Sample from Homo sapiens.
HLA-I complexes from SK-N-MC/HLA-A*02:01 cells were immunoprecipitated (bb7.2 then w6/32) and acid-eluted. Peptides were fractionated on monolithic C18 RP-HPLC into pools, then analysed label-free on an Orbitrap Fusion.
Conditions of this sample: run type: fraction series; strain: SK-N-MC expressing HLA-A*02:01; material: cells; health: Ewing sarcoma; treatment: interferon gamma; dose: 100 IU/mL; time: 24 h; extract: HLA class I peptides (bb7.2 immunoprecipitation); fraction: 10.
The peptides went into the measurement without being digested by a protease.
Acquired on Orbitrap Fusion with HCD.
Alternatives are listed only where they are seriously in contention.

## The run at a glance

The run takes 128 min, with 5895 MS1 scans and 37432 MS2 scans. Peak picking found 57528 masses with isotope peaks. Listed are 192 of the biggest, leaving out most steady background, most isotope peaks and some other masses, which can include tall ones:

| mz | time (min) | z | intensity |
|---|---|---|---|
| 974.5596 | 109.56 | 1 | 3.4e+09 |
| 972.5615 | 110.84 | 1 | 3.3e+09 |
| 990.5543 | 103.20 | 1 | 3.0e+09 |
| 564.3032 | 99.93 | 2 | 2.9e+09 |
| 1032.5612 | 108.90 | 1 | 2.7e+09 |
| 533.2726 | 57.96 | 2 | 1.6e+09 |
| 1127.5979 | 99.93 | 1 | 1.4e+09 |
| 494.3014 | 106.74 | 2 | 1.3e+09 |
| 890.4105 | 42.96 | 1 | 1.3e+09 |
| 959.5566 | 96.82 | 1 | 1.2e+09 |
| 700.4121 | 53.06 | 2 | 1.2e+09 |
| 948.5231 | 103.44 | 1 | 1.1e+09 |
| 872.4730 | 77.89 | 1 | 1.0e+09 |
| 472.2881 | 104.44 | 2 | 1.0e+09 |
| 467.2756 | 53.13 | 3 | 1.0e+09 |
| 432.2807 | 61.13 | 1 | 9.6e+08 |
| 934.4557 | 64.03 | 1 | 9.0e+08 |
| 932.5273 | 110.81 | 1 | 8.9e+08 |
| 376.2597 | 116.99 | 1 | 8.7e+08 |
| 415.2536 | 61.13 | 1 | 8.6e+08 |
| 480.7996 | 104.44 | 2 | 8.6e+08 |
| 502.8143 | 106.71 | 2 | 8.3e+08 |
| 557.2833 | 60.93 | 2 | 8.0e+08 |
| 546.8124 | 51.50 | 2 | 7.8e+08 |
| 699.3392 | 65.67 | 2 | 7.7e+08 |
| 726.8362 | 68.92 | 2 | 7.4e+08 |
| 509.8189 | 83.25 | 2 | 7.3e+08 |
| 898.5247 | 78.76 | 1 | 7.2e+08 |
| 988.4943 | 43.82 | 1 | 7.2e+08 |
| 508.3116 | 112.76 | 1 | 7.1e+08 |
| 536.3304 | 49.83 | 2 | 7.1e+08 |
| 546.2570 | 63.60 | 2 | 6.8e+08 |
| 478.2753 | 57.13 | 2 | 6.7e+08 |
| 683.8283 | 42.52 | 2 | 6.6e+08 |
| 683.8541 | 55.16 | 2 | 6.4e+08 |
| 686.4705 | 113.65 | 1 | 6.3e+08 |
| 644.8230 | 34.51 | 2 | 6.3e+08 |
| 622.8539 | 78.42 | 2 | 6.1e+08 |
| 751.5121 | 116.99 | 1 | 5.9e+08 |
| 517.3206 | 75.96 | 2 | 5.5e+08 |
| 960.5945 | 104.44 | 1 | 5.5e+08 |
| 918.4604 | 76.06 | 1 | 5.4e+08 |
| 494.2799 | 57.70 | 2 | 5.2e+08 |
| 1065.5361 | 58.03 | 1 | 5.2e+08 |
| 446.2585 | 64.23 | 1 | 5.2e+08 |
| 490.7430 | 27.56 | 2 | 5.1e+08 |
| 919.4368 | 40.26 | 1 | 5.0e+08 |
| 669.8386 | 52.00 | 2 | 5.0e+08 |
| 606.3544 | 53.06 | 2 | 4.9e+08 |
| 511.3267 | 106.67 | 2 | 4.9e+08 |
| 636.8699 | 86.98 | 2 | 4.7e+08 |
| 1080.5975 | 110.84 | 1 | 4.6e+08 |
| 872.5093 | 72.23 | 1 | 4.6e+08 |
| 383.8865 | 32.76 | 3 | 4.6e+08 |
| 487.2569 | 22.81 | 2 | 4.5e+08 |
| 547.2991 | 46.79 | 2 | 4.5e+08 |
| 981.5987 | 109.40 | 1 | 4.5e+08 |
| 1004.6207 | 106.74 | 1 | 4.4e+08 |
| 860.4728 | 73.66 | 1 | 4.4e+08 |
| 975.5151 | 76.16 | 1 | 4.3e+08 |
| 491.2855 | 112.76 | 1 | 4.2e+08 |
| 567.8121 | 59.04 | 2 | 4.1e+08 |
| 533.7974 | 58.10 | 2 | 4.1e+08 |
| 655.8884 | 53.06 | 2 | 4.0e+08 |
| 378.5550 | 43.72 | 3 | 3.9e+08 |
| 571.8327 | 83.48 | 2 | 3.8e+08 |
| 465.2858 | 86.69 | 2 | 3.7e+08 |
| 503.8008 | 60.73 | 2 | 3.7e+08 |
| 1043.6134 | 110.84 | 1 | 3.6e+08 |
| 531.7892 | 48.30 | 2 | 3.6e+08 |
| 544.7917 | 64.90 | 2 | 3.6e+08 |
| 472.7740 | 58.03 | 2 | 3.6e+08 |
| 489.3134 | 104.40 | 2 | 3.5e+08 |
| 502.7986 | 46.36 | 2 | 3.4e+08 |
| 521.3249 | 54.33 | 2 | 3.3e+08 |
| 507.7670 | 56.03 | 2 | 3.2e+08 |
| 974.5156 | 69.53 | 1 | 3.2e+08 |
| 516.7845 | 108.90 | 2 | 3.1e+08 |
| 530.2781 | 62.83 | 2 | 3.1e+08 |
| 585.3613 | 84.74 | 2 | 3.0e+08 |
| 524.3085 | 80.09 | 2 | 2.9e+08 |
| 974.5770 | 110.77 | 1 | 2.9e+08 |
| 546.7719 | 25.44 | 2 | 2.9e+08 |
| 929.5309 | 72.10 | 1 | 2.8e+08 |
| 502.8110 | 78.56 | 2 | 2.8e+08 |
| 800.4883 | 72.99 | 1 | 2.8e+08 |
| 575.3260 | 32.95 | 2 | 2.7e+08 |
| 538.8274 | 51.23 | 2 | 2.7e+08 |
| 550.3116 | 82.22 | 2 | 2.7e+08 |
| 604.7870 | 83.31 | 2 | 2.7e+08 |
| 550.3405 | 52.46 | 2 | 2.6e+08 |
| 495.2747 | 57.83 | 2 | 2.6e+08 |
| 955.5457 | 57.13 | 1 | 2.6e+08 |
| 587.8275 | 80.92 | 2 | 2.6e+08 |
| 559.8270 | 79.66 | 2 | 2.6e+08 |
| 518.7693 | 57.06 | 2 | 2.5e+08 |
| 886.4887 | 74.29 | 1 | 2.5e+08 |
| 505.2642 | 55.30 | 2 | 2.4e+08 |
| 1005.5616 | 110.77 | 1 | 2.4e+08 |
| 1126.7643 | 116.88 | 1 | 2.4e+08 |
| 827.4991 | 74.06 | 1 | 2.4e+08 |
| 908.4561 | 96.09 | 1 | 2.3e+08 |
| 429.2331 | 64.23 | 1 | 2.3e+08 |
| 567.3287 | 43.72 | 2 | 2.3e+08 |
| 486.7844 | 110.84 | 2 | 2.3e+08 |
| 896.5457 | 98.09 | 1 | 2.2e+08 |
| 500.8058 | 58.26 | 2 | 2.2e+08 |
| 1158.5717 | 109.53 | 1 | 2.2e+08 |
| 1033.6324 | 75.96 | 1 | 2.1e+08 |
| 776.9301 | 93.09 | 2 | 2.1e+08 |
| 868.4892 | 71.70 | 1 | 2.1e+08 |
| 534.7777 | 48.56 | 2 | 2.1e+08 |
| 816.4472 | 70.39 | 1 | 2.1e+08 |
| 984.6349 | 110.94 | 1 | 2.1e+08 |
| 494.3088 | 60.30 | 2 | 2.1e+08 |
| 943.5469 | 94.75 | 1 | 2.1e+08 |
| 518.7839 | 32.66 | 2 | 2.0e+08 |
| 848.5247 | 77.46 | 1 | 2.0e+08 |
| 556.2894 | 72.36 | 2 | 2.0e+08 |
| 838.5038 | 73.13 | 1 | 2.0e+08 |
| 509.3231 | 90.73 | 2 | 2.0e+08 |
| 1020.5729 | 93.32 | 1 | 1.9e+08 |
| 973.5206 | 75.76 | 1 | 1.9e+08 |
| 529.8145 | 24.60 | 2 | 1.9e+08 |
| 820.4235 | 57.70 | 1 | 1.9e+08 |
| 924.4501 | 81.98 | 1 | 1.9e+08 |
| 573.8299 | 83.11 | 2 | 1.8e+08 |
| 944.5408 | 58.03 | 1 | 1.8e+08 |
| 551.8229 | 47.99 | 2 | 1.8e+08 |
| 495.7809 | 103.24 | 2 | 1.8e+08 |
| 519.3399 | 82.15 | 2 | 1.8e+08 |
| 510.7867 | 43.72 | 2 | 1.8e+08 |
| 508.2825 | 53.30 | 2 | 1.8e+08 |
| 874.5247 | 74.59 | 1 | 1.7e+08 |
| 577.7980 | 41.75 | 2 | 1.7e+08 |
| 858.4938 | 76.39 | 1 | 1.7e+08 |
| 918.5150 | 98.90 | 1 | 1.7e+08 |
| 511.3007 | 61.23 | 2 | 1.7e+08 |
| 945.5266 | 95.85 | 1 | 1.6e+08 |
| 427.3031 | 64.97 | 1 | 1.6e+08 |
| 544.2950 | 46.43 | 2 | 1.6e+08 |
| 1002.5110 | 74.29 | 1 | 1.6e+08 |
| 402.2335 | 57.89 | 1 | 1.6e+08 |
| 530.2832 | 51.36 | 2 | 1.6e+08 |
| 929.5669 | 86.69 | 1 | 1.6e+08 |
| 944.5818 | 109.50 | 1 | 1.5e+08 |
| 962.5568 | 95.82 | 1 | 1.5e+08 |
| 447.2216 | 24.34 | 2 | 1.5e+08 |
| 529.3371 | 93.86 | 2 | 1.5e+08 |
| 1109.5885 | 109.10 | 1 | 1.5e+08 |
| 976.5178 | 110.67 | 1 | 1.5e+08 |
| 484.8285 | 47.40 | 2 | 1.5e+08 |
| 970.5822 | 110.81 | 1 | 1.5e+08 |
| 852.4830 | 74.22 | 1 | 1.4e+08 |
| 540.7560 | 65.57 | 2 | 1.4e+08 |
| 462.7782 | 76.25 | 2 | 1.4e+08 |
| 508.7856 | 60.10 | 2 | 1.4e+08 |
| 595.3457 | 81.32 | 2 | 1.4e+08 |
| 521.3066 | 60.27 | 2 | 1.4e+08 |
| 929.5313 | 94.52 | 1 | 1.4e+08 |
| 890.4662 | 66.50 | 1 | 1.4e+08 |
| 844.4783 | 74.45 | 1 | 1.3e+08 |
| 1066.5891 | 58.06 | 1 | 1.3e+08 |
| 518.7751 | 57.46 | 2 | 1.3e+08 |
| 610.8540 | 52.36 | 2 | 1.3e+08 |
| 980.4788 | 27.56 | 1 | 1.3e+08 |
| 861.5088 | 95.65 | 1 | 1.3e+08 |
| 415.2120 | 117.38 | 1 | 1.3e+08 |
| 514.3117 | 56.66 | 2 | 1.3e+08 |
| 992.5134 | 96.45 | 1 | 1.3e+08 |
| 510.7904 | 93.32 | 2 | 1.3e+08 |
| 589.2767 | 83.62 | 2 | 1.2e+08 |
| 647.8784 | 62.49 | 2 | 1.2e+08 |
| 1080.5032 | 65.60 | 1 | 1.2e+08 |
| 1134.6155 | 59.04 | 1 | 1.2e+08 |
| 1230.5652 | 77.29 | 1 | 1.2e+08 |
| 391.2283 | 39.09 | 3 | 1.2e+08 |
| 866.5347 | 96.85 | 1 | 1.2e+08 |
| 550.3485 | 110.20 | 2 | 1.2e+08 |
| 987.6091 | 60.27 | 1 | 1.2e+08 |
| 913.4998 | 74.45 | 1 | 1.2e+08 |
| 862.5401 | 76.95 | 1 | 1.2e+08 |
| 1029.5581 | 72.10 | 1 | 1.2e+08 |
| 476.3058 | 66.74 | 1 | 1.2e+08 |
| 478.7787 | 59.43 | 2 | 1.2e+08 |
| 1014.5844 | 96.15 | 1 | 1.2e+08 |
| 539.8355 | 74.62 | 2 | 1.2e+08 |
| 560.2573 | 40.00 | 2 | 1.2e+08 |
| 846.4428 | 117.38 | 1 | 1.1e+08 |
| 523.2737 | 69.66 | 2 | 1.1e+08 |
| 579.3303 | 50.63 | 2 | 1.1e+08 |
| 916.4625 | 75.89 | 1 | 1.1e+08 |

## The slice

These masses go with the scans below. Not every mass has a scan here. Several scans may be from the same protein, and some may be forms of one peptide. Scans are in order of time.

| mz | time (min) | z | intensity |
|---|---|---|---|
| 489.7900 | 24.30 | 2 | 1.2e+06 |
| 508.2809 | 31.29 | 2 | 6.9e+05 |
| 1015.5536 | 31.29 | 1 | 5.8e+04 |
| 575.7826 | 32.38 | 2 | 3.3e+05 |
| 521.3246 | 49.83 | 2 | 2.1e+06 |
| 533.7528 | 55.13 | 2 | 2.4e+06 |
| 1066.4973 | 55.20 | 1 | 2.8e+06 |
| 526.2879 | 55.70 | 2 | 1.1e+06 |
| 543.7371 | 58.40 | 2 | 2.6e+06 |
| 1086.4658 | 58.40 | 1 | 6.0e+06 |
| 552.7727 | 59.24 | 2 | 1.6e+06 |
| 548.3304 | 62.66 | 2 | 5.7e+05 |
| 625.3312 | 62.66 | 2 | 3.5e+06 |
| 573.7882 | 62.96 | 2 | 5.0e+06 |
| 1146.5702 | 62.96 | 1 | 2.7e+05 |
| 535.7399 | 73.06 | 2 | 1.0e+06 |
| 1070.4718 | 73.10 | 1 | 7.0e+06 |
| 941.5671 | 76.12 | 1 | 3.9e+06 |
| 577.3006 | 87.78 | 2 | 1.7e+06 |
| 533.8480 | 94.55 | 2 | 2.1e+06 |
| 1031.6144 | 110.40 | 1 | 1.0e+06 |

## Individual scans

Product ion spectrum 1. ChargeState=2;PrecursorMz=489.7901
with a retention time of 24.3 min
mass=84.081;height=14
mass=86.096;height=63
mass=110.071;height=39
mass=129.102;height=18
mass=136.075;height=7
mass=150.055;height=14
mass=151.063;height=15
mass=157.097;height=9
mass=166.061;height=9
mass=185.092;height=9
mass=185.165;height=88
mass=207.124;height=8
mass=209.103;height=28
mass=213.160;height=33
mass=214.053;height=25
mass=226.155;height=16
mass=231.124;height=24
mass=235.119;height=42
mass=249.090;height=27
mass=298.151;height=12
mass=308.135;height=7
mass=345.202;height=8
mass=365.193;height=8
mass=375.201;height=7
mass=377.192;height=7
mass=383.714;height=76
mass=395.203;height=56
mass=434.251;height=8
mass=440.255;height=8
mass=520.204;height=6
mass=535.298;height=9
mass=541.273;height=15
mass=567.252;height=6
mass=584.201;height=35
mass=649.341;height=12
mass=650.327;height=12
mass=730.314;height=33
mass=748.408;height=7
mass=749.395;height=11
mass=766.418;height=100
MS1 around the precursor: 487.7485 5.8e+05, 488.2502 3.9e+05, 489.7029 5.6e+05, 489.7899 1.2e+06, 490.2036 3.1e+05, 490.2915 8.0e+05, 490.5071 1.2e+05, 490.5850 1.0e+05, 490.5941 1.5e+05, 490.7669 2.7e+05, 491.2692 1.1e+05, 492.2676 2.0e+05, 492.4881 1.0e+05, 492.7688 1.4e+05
Leading candidate: VLPKHATNV
ID confidence: fairly confident
Source protein: Homeobox protein PKNOX1 (PKNOX1, P55347)
Assignments:
84.081	K-NH3 immonium
86.096	L/I immonium
110.071	H immonium
185.165	a(2)
209.103	internal HA
213.160	b(2)
226.155	internal PK
375.201	y(7)-NH3++
383.714	y(7)++
434.251	internal PKHA
440.255	y(8)++
535.298	internal PKHAT
541.273	y(5)
649.341	internal PKHATN
748.408	y(7)-H2O
749.395	y(7)-NH3
766.418	y(7)
Probable second peptide in the scan: TM[Oxidation]YGDPHAA (2+, m/z 489.70): b(2) 249.090, y(3) 298.151, y(4) 395.203, y(6) 567.252, b(5) 584.201, y(7) 730.314

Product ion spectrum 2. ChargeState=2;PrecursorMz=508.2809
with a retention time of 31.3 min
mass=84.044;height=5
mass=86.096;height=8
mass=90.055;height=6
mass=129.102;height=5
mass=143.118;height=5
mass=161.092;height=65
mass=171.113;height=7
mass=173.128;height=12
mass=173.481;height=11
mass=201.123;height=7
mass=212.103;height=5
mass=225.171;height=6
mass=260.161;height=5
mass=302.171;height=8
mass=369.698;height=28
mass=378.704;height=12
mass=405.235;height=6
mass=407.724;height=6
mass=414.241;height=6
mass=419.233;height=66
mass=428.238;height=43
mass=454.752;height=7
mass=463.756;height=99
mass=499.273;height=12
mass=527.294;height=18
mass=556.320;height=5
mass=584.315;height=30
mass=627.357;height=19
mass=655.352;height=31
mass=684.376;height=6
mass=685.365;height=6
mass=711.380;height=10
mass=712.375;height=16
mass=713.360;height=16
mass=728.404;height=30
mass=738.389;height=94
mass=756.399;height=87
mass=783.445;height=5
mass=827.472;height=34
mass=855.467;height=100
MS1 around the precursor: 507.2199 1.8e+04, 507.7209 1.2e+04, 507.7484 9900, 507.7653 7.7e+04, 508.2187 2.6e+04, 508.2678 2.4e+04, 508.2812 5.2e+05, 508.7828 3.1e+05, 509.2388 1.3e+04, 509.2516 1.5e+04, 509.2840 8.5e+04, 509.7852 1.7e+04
Leading candidate: RLAGEGATVAA
ID confidence: confident
Source protein: (3R)-3-hydroxyacyl-CoA dehydrogenase (HSD17B8, Q92506)
Assignments:
84.044	E-H2O immonium
86.096	L/I immonium
90.055	y(1)
143.118	internal VA-CO
161.092	y(2)
171.113	internal VA
173.128	internal TV-CO
201.123	internal TV
260.161	y(3)
369.698	b(8)-H2O++
378.704	b(8)++
419.233	b(9)-H2O++
428.238	b(9)++
454.752	b(10)-H2O++
463.756	b(10)++
499.273	p-H2O++
527.294	b(5)
556.320	a(6)
584.315	b(6)
627.357	a(7)
655.352	b(7)
728.404	a(8)
738.389	b(8)-H2O
756.399	b(8)
827.472	a(9)
855.467	b(9)

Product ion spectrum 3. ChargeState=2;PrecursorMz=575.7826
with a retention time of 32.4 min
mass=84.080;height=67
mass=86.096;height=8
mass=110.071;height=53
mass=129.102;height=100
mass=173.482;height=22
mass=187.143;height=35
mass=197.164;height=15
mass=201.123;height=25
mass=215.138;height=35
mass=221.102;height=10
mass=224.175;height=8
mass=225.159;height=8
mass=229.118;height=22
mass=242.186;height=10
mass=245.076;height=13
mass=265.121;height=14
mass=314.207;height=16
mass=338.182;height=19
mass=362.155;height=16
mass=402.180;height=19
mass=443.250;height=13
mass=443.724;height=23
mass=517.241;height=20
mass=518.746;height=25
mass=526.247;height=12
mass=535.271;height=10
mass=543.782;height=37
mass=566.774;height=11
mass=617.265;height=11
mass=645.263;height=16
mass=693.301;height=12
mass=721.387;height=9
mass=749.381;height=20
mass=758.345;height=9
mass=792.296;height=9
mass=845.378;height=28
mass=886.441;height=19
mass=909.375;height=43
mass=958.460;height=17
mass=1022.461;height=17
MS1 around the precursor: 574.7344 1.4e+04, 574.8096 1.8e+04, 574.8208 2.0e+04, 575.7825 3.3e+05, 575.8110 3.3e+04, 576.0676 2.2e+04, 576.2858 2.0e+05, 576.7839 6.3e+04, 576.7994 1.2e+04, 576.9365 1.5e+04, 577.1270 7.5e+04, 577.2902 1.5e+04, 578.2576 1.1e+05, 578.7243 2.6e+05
Leading candidate: KLSESGFHM[Oxidation]V
ID confidence: confident
Source protein: BTB/POZ domain-containing protein KCTD12 (KCTD12, Q96CX2)
Assignments:
84.080	K-NH3 immonium
86.096	L/I immonium
110.071	H immonium
201.123	y(2)-CH4SO
224.175	b(2)-H2O
225.159	b(2)-NH3
242.186	b(2)
265.121	y(2)
338.182	y(3)-CH4SO
402.180	y(3)
443.724	b(8)++
517.241	b(9)++
543.782	p-CH4SO++
566.774	p-H2O++
693.301	y(6)
721.387	a(7)
749.381	b(7)
758.345	y(7)-CH4SO
845.378	y(8)-CH4SO
886.441	b(8)
909.375	y(8)
958.460	y(9)-CH4SO
1022.461	y(9)

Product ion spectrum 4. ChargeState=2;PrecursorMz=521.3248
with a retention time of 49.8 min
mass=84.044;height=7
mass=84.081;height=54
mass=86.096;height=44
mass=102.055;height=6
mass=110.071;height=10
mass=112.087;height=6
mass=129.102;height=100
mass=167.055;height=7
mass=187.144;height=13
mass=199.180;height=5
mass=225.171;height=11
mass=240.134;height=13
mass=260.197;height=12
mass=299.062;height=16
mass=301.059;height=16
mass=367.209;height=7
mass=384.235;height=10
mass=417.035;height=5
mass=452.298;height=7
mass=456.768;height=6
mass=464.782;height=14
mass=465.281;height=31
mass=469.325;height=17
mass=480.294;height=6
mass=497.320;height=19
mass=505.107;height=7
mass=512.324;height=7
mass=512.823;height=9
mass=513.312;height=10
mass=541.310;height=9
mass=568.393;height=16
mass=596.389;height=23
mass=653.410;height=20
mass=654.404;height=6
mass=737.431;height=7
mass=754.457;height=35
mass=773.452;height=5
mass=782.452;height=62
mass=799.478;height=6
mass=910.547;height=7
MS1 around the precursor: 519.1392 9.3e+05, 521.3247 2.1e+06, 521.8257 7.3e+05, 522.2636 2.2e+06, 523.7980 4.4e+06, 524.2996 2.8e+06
Leading candidate: RLNLVGEKL
ID confidence: confident
Source protein: Translation machinery-associated protein 16 (TMA16, Q96EY4)
Assignments:
84.044	E-H2O immonium
84.081	K-NH3 immonium
86.096	L/I immonium
102.055	E immonium
112.087	R-NH3 immonium
260.197	y(2)
367.209	b(3)-NH3
384.235	b(3)
469.325	a(4)
480.294	b(4)-NH3
497.320	b(4)
512.324	p-H2O++
512.823	p-H2O++ isotope
568.393	a(5)
596.389	b(5)
653.410	b(6)
754.457	a(7)
782.452	b(7)
910.547	b(8)

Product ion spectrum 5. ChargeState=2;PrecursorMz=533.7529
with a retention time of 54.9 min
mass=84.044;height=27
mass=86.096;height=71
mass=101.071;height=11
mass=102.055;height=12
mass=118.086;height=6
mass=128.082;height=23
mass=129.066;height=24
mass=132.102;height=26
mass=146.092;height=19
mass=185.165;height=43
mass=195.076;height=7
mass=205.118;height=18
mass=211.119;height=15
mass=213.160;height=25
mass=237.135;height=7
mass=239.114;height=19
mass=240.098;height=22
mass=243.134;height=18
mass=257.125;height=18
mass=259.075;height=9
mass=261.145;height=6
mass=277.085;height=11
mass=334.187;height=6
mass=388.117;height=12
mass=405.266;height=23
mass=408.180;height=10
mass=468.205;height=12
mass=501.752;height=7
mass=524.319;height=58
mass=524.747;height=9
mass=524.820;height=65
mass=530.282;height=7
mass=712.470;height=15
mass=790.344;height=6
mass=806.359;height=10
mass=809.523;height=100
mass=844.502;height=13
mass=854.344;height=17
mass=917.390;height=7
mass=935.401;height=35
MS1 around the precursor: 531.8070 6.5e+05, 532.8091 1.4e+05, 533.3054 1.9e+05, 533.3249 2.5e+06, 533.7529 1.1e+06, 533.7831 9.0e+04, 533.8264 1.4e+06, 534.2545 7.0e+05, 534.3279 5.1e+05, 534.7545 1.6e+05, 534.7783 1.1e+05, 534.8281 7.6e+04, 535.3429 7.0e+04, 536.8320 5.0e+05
Leading candidate: VLSTEEM[Oxidation]EL
ID confidence: confident
Source protein: Mitotic-spindle organizing protein 2A (MZT2A, Q6P582) (or a close relative)
Assignments:
84.044	E-H2O immonium
86.096	L/I immonium
102.055	E immonium
132.102	y(1)
185.165	a(2)
213.160	b(2)
243.134	y(2)-H2O
261.145	y(2)
408.180	y(3)
501.752	p-CH4SO++
524.747	p-H2O++
530.282	b(5)
790.344	y(7)-CH4SO
806.359	b(7)
854.344	y(7)
917.390	b(8)-H2O
935.401	b(8)

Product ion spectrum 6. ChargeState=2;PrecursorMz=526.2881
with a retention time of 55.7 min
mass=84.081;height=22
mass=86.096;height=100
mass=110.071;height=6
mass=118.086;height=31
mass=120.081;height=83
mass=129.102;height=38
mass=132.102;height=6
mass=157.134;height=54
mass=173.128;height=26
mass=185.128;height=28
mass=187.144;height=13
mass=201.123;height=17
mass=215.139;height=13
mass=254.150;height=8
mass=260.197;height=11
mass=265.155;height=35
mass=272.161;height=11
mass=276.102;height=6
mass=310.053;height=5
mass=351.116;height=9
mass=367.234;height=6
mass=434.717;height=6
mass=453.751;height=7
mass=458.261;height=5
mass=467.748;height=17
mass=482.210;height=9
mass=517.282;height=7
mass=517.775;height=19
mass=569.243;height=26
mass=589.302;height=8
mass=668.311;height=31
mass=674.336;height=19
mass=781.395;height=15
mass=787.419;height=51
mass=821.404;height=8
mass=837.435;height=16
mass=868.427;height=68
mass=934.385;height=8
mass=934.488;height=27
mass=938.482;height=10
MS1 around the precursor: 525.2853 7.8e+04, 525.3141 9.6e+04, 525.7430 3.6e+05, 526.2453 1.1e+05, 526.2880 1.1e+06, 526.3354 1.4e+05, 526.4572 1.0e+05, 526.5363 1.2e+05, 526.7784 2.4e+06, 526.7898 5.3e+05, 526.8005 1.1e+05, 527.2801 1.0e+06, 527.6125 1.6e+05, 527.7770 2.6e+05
Leading candidate: ITDKSEIFV
ID confidence: confident
Source protein: Bridge-like lipid transfer protein family member 1 (BLTP1, Q2LD37)
Assignments:
84.081	K-NH3 immonium
86.096	L/I immonium
118.086	y(1)
120.081	F immonium
187.144	a(2)
215.139	b(2)
265.155	y(2)
458.261	b(4)
467.748	b(8)++
517.282	p-H2O++
517.775	p-NH3++
674.336	b(6)
787.419	b(7)
837.435	y(7)
934.488	b(8)
938.482	y(8)

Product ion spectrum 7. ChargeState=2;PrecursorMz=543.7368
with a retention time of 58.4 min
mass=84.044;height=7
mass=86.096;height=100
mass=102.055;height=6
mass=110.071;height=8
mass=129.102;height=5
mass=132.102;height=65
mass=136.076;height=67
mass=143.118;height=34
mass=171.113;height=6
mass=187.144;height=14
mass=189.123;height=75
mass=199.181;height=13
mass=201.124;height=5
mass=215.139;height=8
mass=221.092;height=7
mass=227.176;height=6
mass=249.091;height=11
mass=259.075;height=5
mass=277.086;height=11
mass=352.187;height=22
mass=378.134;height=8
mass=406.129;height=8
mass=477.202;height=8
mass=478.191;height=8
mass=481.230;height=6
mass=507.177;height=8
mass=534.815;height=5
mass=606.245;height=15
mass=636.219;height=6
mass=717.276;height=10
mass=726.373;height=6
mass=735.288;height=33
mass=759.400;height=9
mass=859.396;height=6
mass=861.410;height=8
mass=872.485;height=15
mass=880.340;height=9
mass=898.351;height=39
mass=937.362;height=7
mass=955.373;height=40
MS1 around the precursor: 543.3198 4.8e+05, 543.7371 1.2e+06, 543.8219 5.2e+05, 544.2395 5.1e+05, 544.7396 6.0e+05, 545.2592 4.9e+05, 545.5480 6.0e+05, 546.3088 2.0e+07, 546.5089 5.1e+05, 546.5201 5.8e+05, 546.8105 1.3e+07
Leading candidate: VTM[Oxidation]EEEYGL
ID confidence: confident
Source protein: Cerebellar degeneration-related protein 2 (CDR2, Q01850)
Assignments:
84.044	E-H2O immonium
86.096	L/I immonium
102.055	E immonium
132.102	y(1)
136.076	Y immonium
171.113	y(2)-H2O
189.123	y(2)
201.124	b(2)
221.092	internal YG
249.091	internal TM[Oxidation]
259.075	internal M[Oxidation]E-H2O
277.086	internal M[Oxidation]E
352.187	y(3)
378.134	internal TM[Oxidation]E
406.129	internal M[Oxidation]EE
477.202	b(4)
481.230	y(4)
507.177	internal TM[Oxidation]EE
606.245	b(5)
717.276	b(6)-H2O
735.288	b(6)
880.340	b(7)-H2O
898.351	b(7)
937.362	b(8)-H2O
955.373	b(8)

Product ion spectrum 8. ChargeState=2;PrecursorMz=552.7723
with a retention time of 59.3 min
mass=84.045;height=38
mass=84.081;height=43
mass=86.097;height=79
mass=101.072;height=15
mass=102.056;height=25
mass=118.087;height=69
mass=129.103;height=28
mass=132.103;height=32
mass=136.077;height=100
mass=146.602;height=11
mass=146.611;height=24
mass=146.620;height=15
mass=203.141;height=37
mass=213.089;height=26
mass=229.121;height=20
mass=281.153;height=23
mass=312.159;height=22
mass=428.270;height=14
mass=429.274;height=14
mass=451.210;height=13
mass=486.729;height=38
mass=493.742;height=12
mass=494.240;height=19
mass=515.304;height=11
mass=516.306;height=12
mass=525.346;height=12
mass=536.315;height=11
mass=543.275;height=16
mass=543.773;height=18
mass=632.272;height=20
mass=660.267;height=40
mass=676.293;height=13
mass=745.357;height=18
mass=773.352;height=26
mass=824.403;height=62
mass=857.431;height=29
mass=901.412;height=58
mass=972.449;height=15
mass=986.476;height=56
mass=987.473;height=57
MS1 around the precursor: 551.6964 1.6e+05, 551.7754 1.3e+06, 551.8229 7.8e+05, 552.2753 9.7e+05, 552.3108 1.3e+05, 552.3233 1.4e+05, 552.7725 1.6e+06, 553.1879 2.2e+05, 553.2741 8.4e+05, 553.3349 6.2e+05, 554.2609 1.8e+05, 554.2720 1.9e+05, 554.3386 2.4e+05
Leading candidate: KQAFDYAYV
ID confidence: fairly confident
Source protein: Terminal nucleotidyltransferase 4B (TENT4B, Q8NDF8)
Assignments:
84.045	Q-NH3 immonium
84.081	K-NH3 immonium
101.072	Q immonium
118.087	y(1)
136.077	Y immonium
281.153	y(2)
494.240	b(8)++
543.773	p-H2O++
824.403	b(7)
987.473	b(8)

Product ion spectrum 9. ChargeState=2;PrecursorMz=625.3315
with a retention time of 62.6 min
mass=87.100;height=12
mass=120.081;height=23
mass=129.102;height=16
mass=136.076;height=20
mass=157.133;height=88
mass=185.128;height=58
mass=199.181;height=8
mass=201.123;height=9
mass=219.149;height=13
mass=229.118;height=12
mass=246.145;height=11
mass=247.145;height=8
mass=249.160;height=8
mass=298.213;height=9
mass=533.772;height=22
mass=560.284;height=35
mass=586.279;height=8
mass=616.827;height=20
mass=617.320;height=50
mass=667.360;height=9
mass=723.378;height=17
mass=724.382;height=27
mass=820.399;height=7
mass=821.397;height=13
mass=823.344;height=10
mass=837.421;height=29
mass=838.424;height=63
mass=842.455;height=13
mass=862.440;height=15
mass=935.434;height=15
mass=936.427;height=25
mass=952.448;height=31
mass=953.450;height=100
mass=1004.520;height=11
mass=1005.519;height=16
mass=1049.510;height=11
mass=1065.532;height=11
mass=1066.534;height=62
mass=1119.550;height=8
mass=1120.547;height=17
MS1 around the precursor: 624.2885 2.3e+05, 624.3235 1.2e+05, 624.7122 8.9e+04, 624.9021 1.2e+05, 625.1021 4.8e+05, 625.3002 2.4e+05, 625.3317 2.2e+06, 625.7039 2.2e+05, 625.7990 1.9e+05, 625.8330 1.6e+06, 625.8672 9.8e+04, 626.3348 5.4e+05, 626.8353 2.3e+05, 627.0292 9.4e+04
Leading candidate: ALLDNGTRYNL
ID confidence: confident
Source protein: Serine/threonine-protein phosphatase 4 regulatory subunit 3B (PPP4R3B, Q5MIZ7)
Assignments:
136.076	Y immonium
157.133	a(2)
185.128	b(2)
229.118	y(2)-NH3
246.145	y(2)
298.213	b(3)
723.378	y(6)
820.399	y(7)-NH3
837.421	y(7)
952.448	y(8)
1004.520	b(9)
1065.532	y(9)

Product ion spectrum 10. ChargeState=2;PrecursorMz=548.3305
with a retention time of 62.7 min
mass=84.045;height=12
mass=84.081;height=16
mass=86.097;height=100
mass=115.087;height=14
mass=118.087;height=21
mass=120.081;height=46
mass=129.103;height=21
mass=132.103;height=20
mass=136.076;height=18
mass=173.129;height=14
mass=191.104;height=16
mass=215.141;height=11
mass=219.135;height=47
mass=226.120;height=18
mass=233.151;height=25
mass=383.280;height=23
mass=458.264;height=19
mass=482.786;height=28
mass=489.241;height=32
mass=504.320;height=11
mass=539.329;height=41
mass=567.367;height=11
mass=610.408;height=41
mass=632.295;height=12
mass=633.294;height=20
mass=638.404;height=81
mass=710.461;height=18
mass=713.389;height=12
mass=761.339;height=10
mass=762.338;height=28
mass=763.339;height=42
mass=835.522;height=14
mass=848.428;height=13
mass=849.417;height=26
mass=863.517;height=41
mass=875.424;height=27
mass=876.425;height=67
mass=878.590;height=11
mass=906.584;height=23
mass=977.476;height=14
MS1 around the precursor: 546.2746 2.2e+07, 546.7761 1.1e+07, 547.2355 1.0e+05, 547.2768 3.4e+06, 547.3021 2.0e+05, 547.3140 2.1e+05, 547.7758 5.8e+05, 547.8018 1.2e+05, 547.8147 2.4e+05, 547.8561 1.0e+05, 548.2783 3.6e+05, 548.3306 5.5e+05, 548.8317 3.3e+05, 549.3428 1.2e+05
Leading candidate: RLLPSAPQTL
ID confidence: confident
Source protein: Protein transport protein Sec16A (SEC16A, O15027)
Assignments:
84.045	Q-NH3 immonium
86.097	L/I immonium
132.103	y(1)
215.141	y(2)-H2O
233.151	y(2)
383.280	b(3)
458.264	y(4)
482.786	b(9)++
539.329	p-H2O++
567.367	b(5)
610.408	a(6)
638.404	b(6)
713.389	y(7)
835.522	a(8)
863.517	b(8)

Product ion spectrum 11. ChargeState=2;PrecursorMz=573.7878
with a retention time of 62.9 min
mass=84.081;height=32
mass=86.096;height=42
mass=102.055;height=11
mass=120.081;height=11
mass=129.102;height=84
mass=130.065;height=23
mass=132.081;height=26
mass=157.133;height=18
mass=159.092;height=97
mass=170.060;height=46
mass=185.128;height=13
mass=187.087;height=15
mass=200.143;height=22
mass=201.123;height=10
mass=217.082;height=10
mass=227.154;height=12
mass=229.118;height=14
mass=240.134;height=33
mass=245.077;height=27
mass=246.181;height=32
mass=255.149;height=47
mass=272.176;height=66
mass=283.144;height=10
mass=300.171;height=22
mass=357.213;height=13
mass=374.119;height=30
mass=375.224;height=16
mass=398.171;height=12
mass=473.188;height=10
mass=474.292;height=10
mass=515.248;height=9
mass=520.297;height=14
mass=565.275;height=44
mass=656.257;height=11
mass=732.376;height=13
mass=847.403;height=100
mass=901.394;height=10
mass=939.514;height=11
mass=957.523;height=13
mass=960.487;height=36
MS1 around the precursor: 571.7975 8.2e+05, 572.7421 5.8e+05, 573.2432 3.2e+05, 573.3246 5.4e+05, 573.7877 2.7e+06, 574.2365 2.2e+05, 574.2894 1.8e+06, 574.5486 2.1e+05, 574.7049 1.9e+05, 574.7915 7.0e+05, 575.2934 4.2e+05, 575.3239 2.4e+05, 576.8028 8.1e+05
Leading candidate: WLDEEVEKV
ID confidence: confident
Source protein: Kinesin-like protein KIF27 (KIF27, Q86VH2)
Assignments:
84.081	K-NH3 immonium
86.096	L/I immonium
102.055	E immonium
159.092	W immonium
201.123	internal LD-CO
217.082	internal DE-CO
229.118	internal LD
245.077	internal DE
246.181	y(2)
272.176	a(2)
300.171	b(2)
357.213	y(3)-H2O
374.119	internal DEE
375.224	y(3)
473.188	internal DEEV
474.292	y(4)
515.248	b(8)++
565.275	p-NH3++
732.376	y(6)
847.403	y(7)
901.394	b(7)
960.487	y(8)

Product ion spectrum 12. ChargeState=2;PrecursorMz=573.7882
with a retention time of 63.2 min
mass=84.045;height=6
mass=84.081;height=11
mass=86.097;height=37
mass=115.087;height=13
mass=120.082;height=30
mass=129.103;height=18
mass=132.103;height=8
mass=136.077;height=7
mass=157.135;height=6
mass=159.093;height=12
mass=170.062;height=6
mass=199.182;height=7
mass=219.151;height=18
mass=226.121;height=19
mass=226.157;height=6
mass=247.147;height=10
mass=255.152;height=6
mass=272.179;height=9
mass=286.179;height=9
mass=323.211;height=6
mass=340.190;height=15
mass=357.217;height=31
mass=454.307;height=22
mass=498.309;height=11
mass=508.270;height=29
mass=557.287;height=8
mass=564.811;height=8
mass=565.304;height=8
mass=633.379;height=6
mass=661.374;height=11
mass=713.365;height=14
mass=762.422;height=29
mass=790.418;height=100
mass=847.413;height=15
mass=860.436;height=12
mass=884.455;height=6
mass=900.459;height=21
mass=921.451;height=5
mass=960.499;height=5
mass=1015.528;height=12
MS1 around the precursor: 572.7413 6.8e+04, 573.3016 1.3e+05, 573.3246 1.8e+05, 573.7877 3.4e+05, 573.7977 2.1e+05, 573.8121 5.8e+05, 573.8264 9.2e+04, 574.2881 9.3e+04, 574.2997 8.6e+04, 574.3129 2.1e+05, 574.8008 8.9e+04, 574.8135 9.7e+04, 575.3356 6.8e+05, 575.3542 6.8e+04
Leading candidate: WLDEEVEKV
ID confidence: fairly confident
Source protein: Kinesin-like protein KIF27 (KIF27, Q86VH2)
Assignments:
84.045	E-H2O immonium
84.081	K-NH3 immonium
86.097	L/I immonium
159.093	W immonium
272.179	a(2)
357.217	y(3)-H2O
847.413	y(7)
960.499	y(8)

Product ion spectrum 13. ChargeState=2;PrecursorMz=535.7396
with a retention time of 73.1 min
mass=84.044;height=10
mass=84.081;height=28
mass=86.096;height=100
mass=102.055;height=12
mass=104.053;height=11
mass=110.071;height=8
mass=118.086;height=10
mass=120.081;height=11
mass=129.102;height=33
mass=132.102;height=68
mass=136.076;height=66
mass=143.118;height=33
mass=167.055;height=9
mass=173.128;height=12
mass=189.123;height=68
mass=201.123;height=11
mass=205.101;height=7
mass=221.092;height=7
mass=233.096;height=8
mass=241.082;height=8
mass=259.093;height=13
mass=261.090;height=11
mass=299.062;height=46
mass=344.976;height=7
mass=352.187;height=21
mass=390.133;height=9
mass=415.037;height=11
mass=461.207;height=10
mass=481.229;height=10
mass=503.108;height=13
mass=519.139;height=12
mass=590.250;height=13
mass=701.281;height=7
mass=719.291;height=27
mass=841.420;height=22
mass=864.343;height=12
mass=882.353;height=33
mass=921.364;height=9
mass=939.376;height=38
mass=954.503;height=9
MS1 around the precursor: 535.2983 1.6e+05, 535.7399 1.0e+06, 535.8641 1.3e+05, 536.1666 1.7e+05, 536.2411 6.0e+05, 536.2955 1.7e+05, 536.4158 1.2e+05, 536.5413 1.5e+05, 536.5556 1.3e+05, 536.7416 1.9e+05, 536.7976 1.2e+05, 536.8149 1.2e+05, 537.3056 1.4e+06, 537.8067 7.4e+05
Relative to scan 7, this peptide measures about 15.99 Da lighter. Recurring here: that scan's b(2), y(1), y(2), y(3) and y(4). Shifted by that mass: that scan's b(4) to 461.207, b(5) to 590.250, b(6) to 719.291, b(7) to 882.353, b(8) to 939.376.
Leading candidate: VTMEEEYGL
ID confidence: confident
Source protein: Cerebellar degeneration-related protein 2 (CDR2, Q01850)
Assignments:
84.044	E-H2O immonium
86.096	L/I immonium
102.055	E immonium
104.053	M immonium
132.102	y(1)
136.076	Y immonium
173.128	a(2)
189.123	y(2)
201.123	b(2)
205.101	internal TM-CO
221.092	internal YG
233.096	internal TM
241.082	internal EE-H2O
259.093	internal EE
261.090	internal ME
352.187	y(3)
390.133	internal MEE
461.207	b(4)
481.229	y(4)
590.250	b(5)
701.281	b(6)-H2O
719.291	b(6)
864.343	b(7)-H2O
882.353	b(7)
921.364	b(8)-H2O
939.376	b(8)

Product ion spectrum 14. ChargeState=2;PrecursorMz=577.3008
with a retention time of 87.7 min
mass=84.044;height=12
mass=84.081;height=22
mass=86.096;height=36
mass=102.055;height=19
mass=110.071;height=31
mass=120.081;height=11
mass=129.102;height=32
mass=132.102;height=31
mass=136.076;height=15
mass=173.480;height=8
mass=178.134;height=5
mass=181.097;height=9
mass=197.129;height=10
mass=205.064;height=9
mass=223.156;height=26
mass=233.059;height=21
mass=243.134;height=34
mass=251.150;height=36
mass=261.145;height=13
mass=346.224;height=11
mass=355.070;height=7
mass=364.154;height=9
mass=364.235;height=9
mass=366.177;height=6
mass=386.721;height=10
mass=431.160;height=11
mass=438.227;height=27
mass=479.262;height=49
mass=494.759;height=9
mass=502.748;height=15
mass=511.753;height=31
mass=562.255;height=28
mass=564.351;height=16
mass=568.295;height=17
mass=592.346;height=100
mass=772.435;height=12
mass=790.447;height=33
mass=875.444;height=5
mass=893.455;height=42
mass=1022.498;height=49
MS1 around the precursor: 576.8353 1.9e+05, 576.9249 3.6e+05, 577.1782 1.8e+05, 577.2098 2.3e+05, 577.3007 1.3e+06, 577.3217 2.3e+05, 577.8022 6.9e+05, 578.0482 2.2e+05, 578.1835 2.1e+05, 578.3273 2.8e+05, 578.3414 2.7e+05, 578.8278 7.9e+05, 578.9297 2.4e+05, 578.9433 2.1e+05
Leading candidate: HLIDLPTCEL
ID confidence: confident
Source protein: Serine/threonine-protein phosphatase 4 regulatory subunit 3B (PPP4R3B, Q5MIZ7)
Assignments:
84.044	E-H2O immonium
86.096	L/I immonium
102.055	E immonium
110.071	H immonium
132.102	y(1)
205.064	internal TC
223.156	a(2)
233.059	internal CE
243.134	y(2)-H2O
251.150	b(2)
261.145	y(2)
346.224	b(3)-H2O
364.154	y(3)
364.235	b(3)
386.721	b(7)-H2O++
431.160	internal PTCE
438.227	b(8)-H2O++
479.262	b(4)
502.748	b(9)-H2O++
511.753	b(9)++
562.255	y(5)
564.351	a(5)
568.295	p-H2O++
592.346	b(5)
772.435	b(7)-H2O
790.447	b(7)
875.444	b(8)-H2O
893.455	b(8)
1022.498	b(9)

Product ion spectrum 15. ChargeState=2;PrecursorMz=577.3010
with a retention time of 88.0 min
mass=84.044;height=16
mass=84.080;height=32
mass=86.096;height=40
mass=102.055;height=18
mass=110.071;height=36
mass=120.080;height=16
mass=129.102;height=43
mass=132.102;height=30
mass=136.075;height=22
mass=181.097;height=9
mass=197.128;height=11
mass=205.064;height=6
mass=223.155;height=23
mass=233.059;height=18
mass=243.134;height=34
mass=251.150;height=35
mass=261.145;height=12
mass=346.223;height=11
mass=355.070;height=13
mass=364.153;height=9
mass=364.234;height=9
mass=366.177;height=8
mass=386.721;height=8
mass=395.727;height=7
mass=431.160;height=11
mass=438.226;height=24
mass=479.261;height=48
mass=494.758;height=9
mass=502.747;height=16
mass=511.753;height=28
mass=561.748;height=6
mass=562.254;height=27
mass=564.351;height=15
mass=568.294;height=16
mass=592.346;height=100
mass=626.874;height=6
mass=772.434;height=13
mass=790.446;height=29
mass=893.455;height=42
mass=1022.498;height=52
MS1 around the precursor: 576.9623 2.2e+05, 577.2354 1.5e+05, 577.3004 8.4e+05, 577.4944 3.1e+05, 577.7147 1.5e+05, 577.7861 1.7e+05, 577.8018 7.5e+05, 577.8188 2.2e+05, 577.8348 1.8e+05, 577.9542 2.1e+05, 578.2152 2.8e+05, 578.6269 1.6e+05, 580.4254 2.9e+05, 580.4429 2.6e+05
The same precursor as scan 14 and at about the same time. Recurring here: scan 14's b(7), b(8), b(9), b(9)++, y(1), y(2), y(3) and y(5).
Leading candidate: HLIDLPTCEL
ID confidence: confident
Source protein: Serine/threonine-protein phosphatase 4 regulatory subunit 3B (PPP4R3B, Q5MIZ7)
Assignments:
84.044	E-H2O immonium
86.096	L/I immonium
102.055	E immonium
110.071	H immonium
132.102	y(1)
205.064	internal TC
223.155	a(2)
233.059	internal CE
243.134	y(2)-H2O
251.150	b(2)
261.145	y(2)
346.223	b(3)-H2O
364.153	y(3)
364.234	b(3)
386.721	b(7)-H2O++
395.727	b(7)++
431.160	internal PTCE
438.226	b(8)-H2O++
479.261	b(4)
502.747	b(9)-H2O++
511.753	b(9)++
562.254	y(5)
564.351	a(5)
568.294	p-H2O++
592.346	b(5)
772.434	b(7)-H2O
790.446	b(7)
893.455	b(8)
1022.498	b(9)

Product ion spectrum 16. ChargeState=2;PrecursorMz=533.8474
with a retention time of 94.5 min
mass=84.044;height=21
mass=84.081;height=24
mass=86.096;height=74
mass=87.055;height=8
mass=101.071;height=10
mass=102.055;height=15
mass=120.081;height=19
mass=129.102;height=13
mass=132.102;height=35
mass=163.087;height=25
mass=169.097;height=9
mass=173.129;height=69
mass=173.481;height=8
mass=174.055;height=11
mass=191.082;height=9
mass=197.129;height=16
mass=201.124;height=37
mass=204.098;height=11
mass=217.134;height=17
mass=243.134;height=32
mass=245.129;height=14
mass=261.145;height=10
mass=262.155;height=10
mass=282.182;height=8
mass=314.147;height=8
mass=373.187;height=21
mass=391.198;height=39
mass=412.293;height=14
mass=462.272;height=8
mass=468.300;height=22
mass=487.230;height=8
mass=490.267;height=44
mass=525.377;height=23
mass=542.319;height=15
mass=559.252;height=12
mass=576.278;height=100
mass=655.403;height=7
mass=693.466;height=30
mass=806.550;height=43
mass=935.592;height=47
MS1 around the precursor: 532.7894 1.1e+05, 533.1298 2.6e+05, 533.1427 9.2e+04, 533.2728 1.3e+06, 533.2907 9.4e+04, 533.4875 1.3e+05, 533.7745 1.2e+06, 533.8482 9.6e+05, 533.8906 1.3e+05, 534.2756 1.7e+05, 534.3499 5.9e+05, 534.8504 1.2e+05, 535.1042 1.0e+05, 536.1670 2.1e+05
Leading candidate: KLGILPALEI
ID confidence: confident
Source protein: Serine/threonine-protein phosphatase 4 regulatory subunit 3B (PPP4R3B, Q5MIZ7)
Assignments:
84.044	E-H2O immonium
84.081	K-NH3 immonium
86.096	L/I immonium
102.055	E immonium
132.102	y(1)
243.134	y(2)-H2O
261.145	y(2)
282.182	b(3)-NH3
412.293	b(4)
468.300	b(9)++
525.377	b(5)
542.319	y(5)
655.403	y(6)
693.466	b(7)
806.550	b(8)
935.592	b(9)

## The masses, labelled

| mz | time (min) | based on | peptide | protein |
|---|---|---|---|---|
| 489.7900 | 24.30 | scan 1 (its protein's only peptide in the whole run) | VLPKHATNV | PKNOX1 (rests on one peptide) |
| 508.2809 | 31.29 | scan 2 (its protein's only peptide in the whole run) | RLAGEGATVAA | HSD17B8 (rests on one peptide) |
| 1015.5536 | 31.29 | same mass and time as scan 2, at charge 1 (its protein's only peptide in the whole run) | RLAGEGATVAA | HSD17B8 (rests on one peptide) |
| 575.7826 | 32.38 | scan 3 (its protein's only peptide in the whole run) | KLSESGFHM[Oxidation]V | KCTD12 (rests on one peptide) |
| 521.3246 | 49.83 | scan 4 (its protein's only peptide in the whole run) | RLNLVGEKL | TMA16 (rests on one peptide) |
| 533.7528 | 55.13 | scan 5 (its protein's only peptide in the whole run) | VLSTEEM[Oxidation]EL | MZT2A (or a close relative) (rests on one peptide) |
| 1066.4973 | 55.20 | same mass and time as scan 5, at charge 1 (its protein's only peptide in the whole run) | VLSTEEM[Oxidation]EL | MZT2A (or a close relative) (rests on one peptide) |
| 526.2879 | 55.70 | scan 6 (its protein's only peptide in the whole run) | ITDKSEIFV | BLTP1 (rests on one peptide) |
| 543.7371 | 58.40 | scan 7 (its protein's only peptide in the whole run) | VTM[Oxidation]EEEYGL | CDR2 (rests on one peptide) |
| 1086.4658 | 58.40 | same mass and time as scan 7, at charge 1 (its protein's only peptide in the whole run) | VTM[Oxidation]EEEYGL | CDR2 (rests on one peptide) |
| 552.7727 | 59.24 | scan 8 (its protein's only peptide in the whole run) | KQAFDYAYV | TENT4B (rests on one peptide) |
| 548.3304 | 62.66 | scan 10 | RLLPSAPQTL | SEC16A |
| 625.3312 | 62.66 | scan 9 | ALLDNGTRYNL | PPP4R3B |
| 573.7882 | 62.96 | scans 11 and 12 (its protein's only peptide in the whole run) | WLDEEVEKV | KIF27 (rests on one peptide) |
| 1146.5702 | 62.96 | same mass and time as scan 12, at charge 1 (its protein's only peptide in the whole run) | WLDEEVEKV | KIF27 (rests on one peptide) |
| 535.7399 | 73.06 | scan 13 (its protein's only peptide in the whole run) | VTMEEEYGL | CDR2 (rests on one peptide) |
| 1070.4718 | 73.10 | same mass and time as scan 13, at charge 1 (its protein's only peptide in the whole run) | VTMEEEYGL | CDR2 (rests on one peptide) |
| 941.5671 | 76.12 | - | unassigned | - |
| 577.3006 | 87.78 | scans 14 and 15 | HLIDLPTCEL | PPP4R3B |
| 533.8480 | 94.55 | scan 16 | KLGILPALEI | PPP4R3B |
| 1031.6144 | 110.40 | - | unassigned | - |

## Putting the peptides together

- Scans 9, 14, 15 and 16: 3 peptides of Serine/threonine-protein phosphatase 4 regulatory subunit 3B (PPP4R3B, Q5MIZ7). These scans cover residues 130-139, 361-370 and 621-631 of its 849 residues.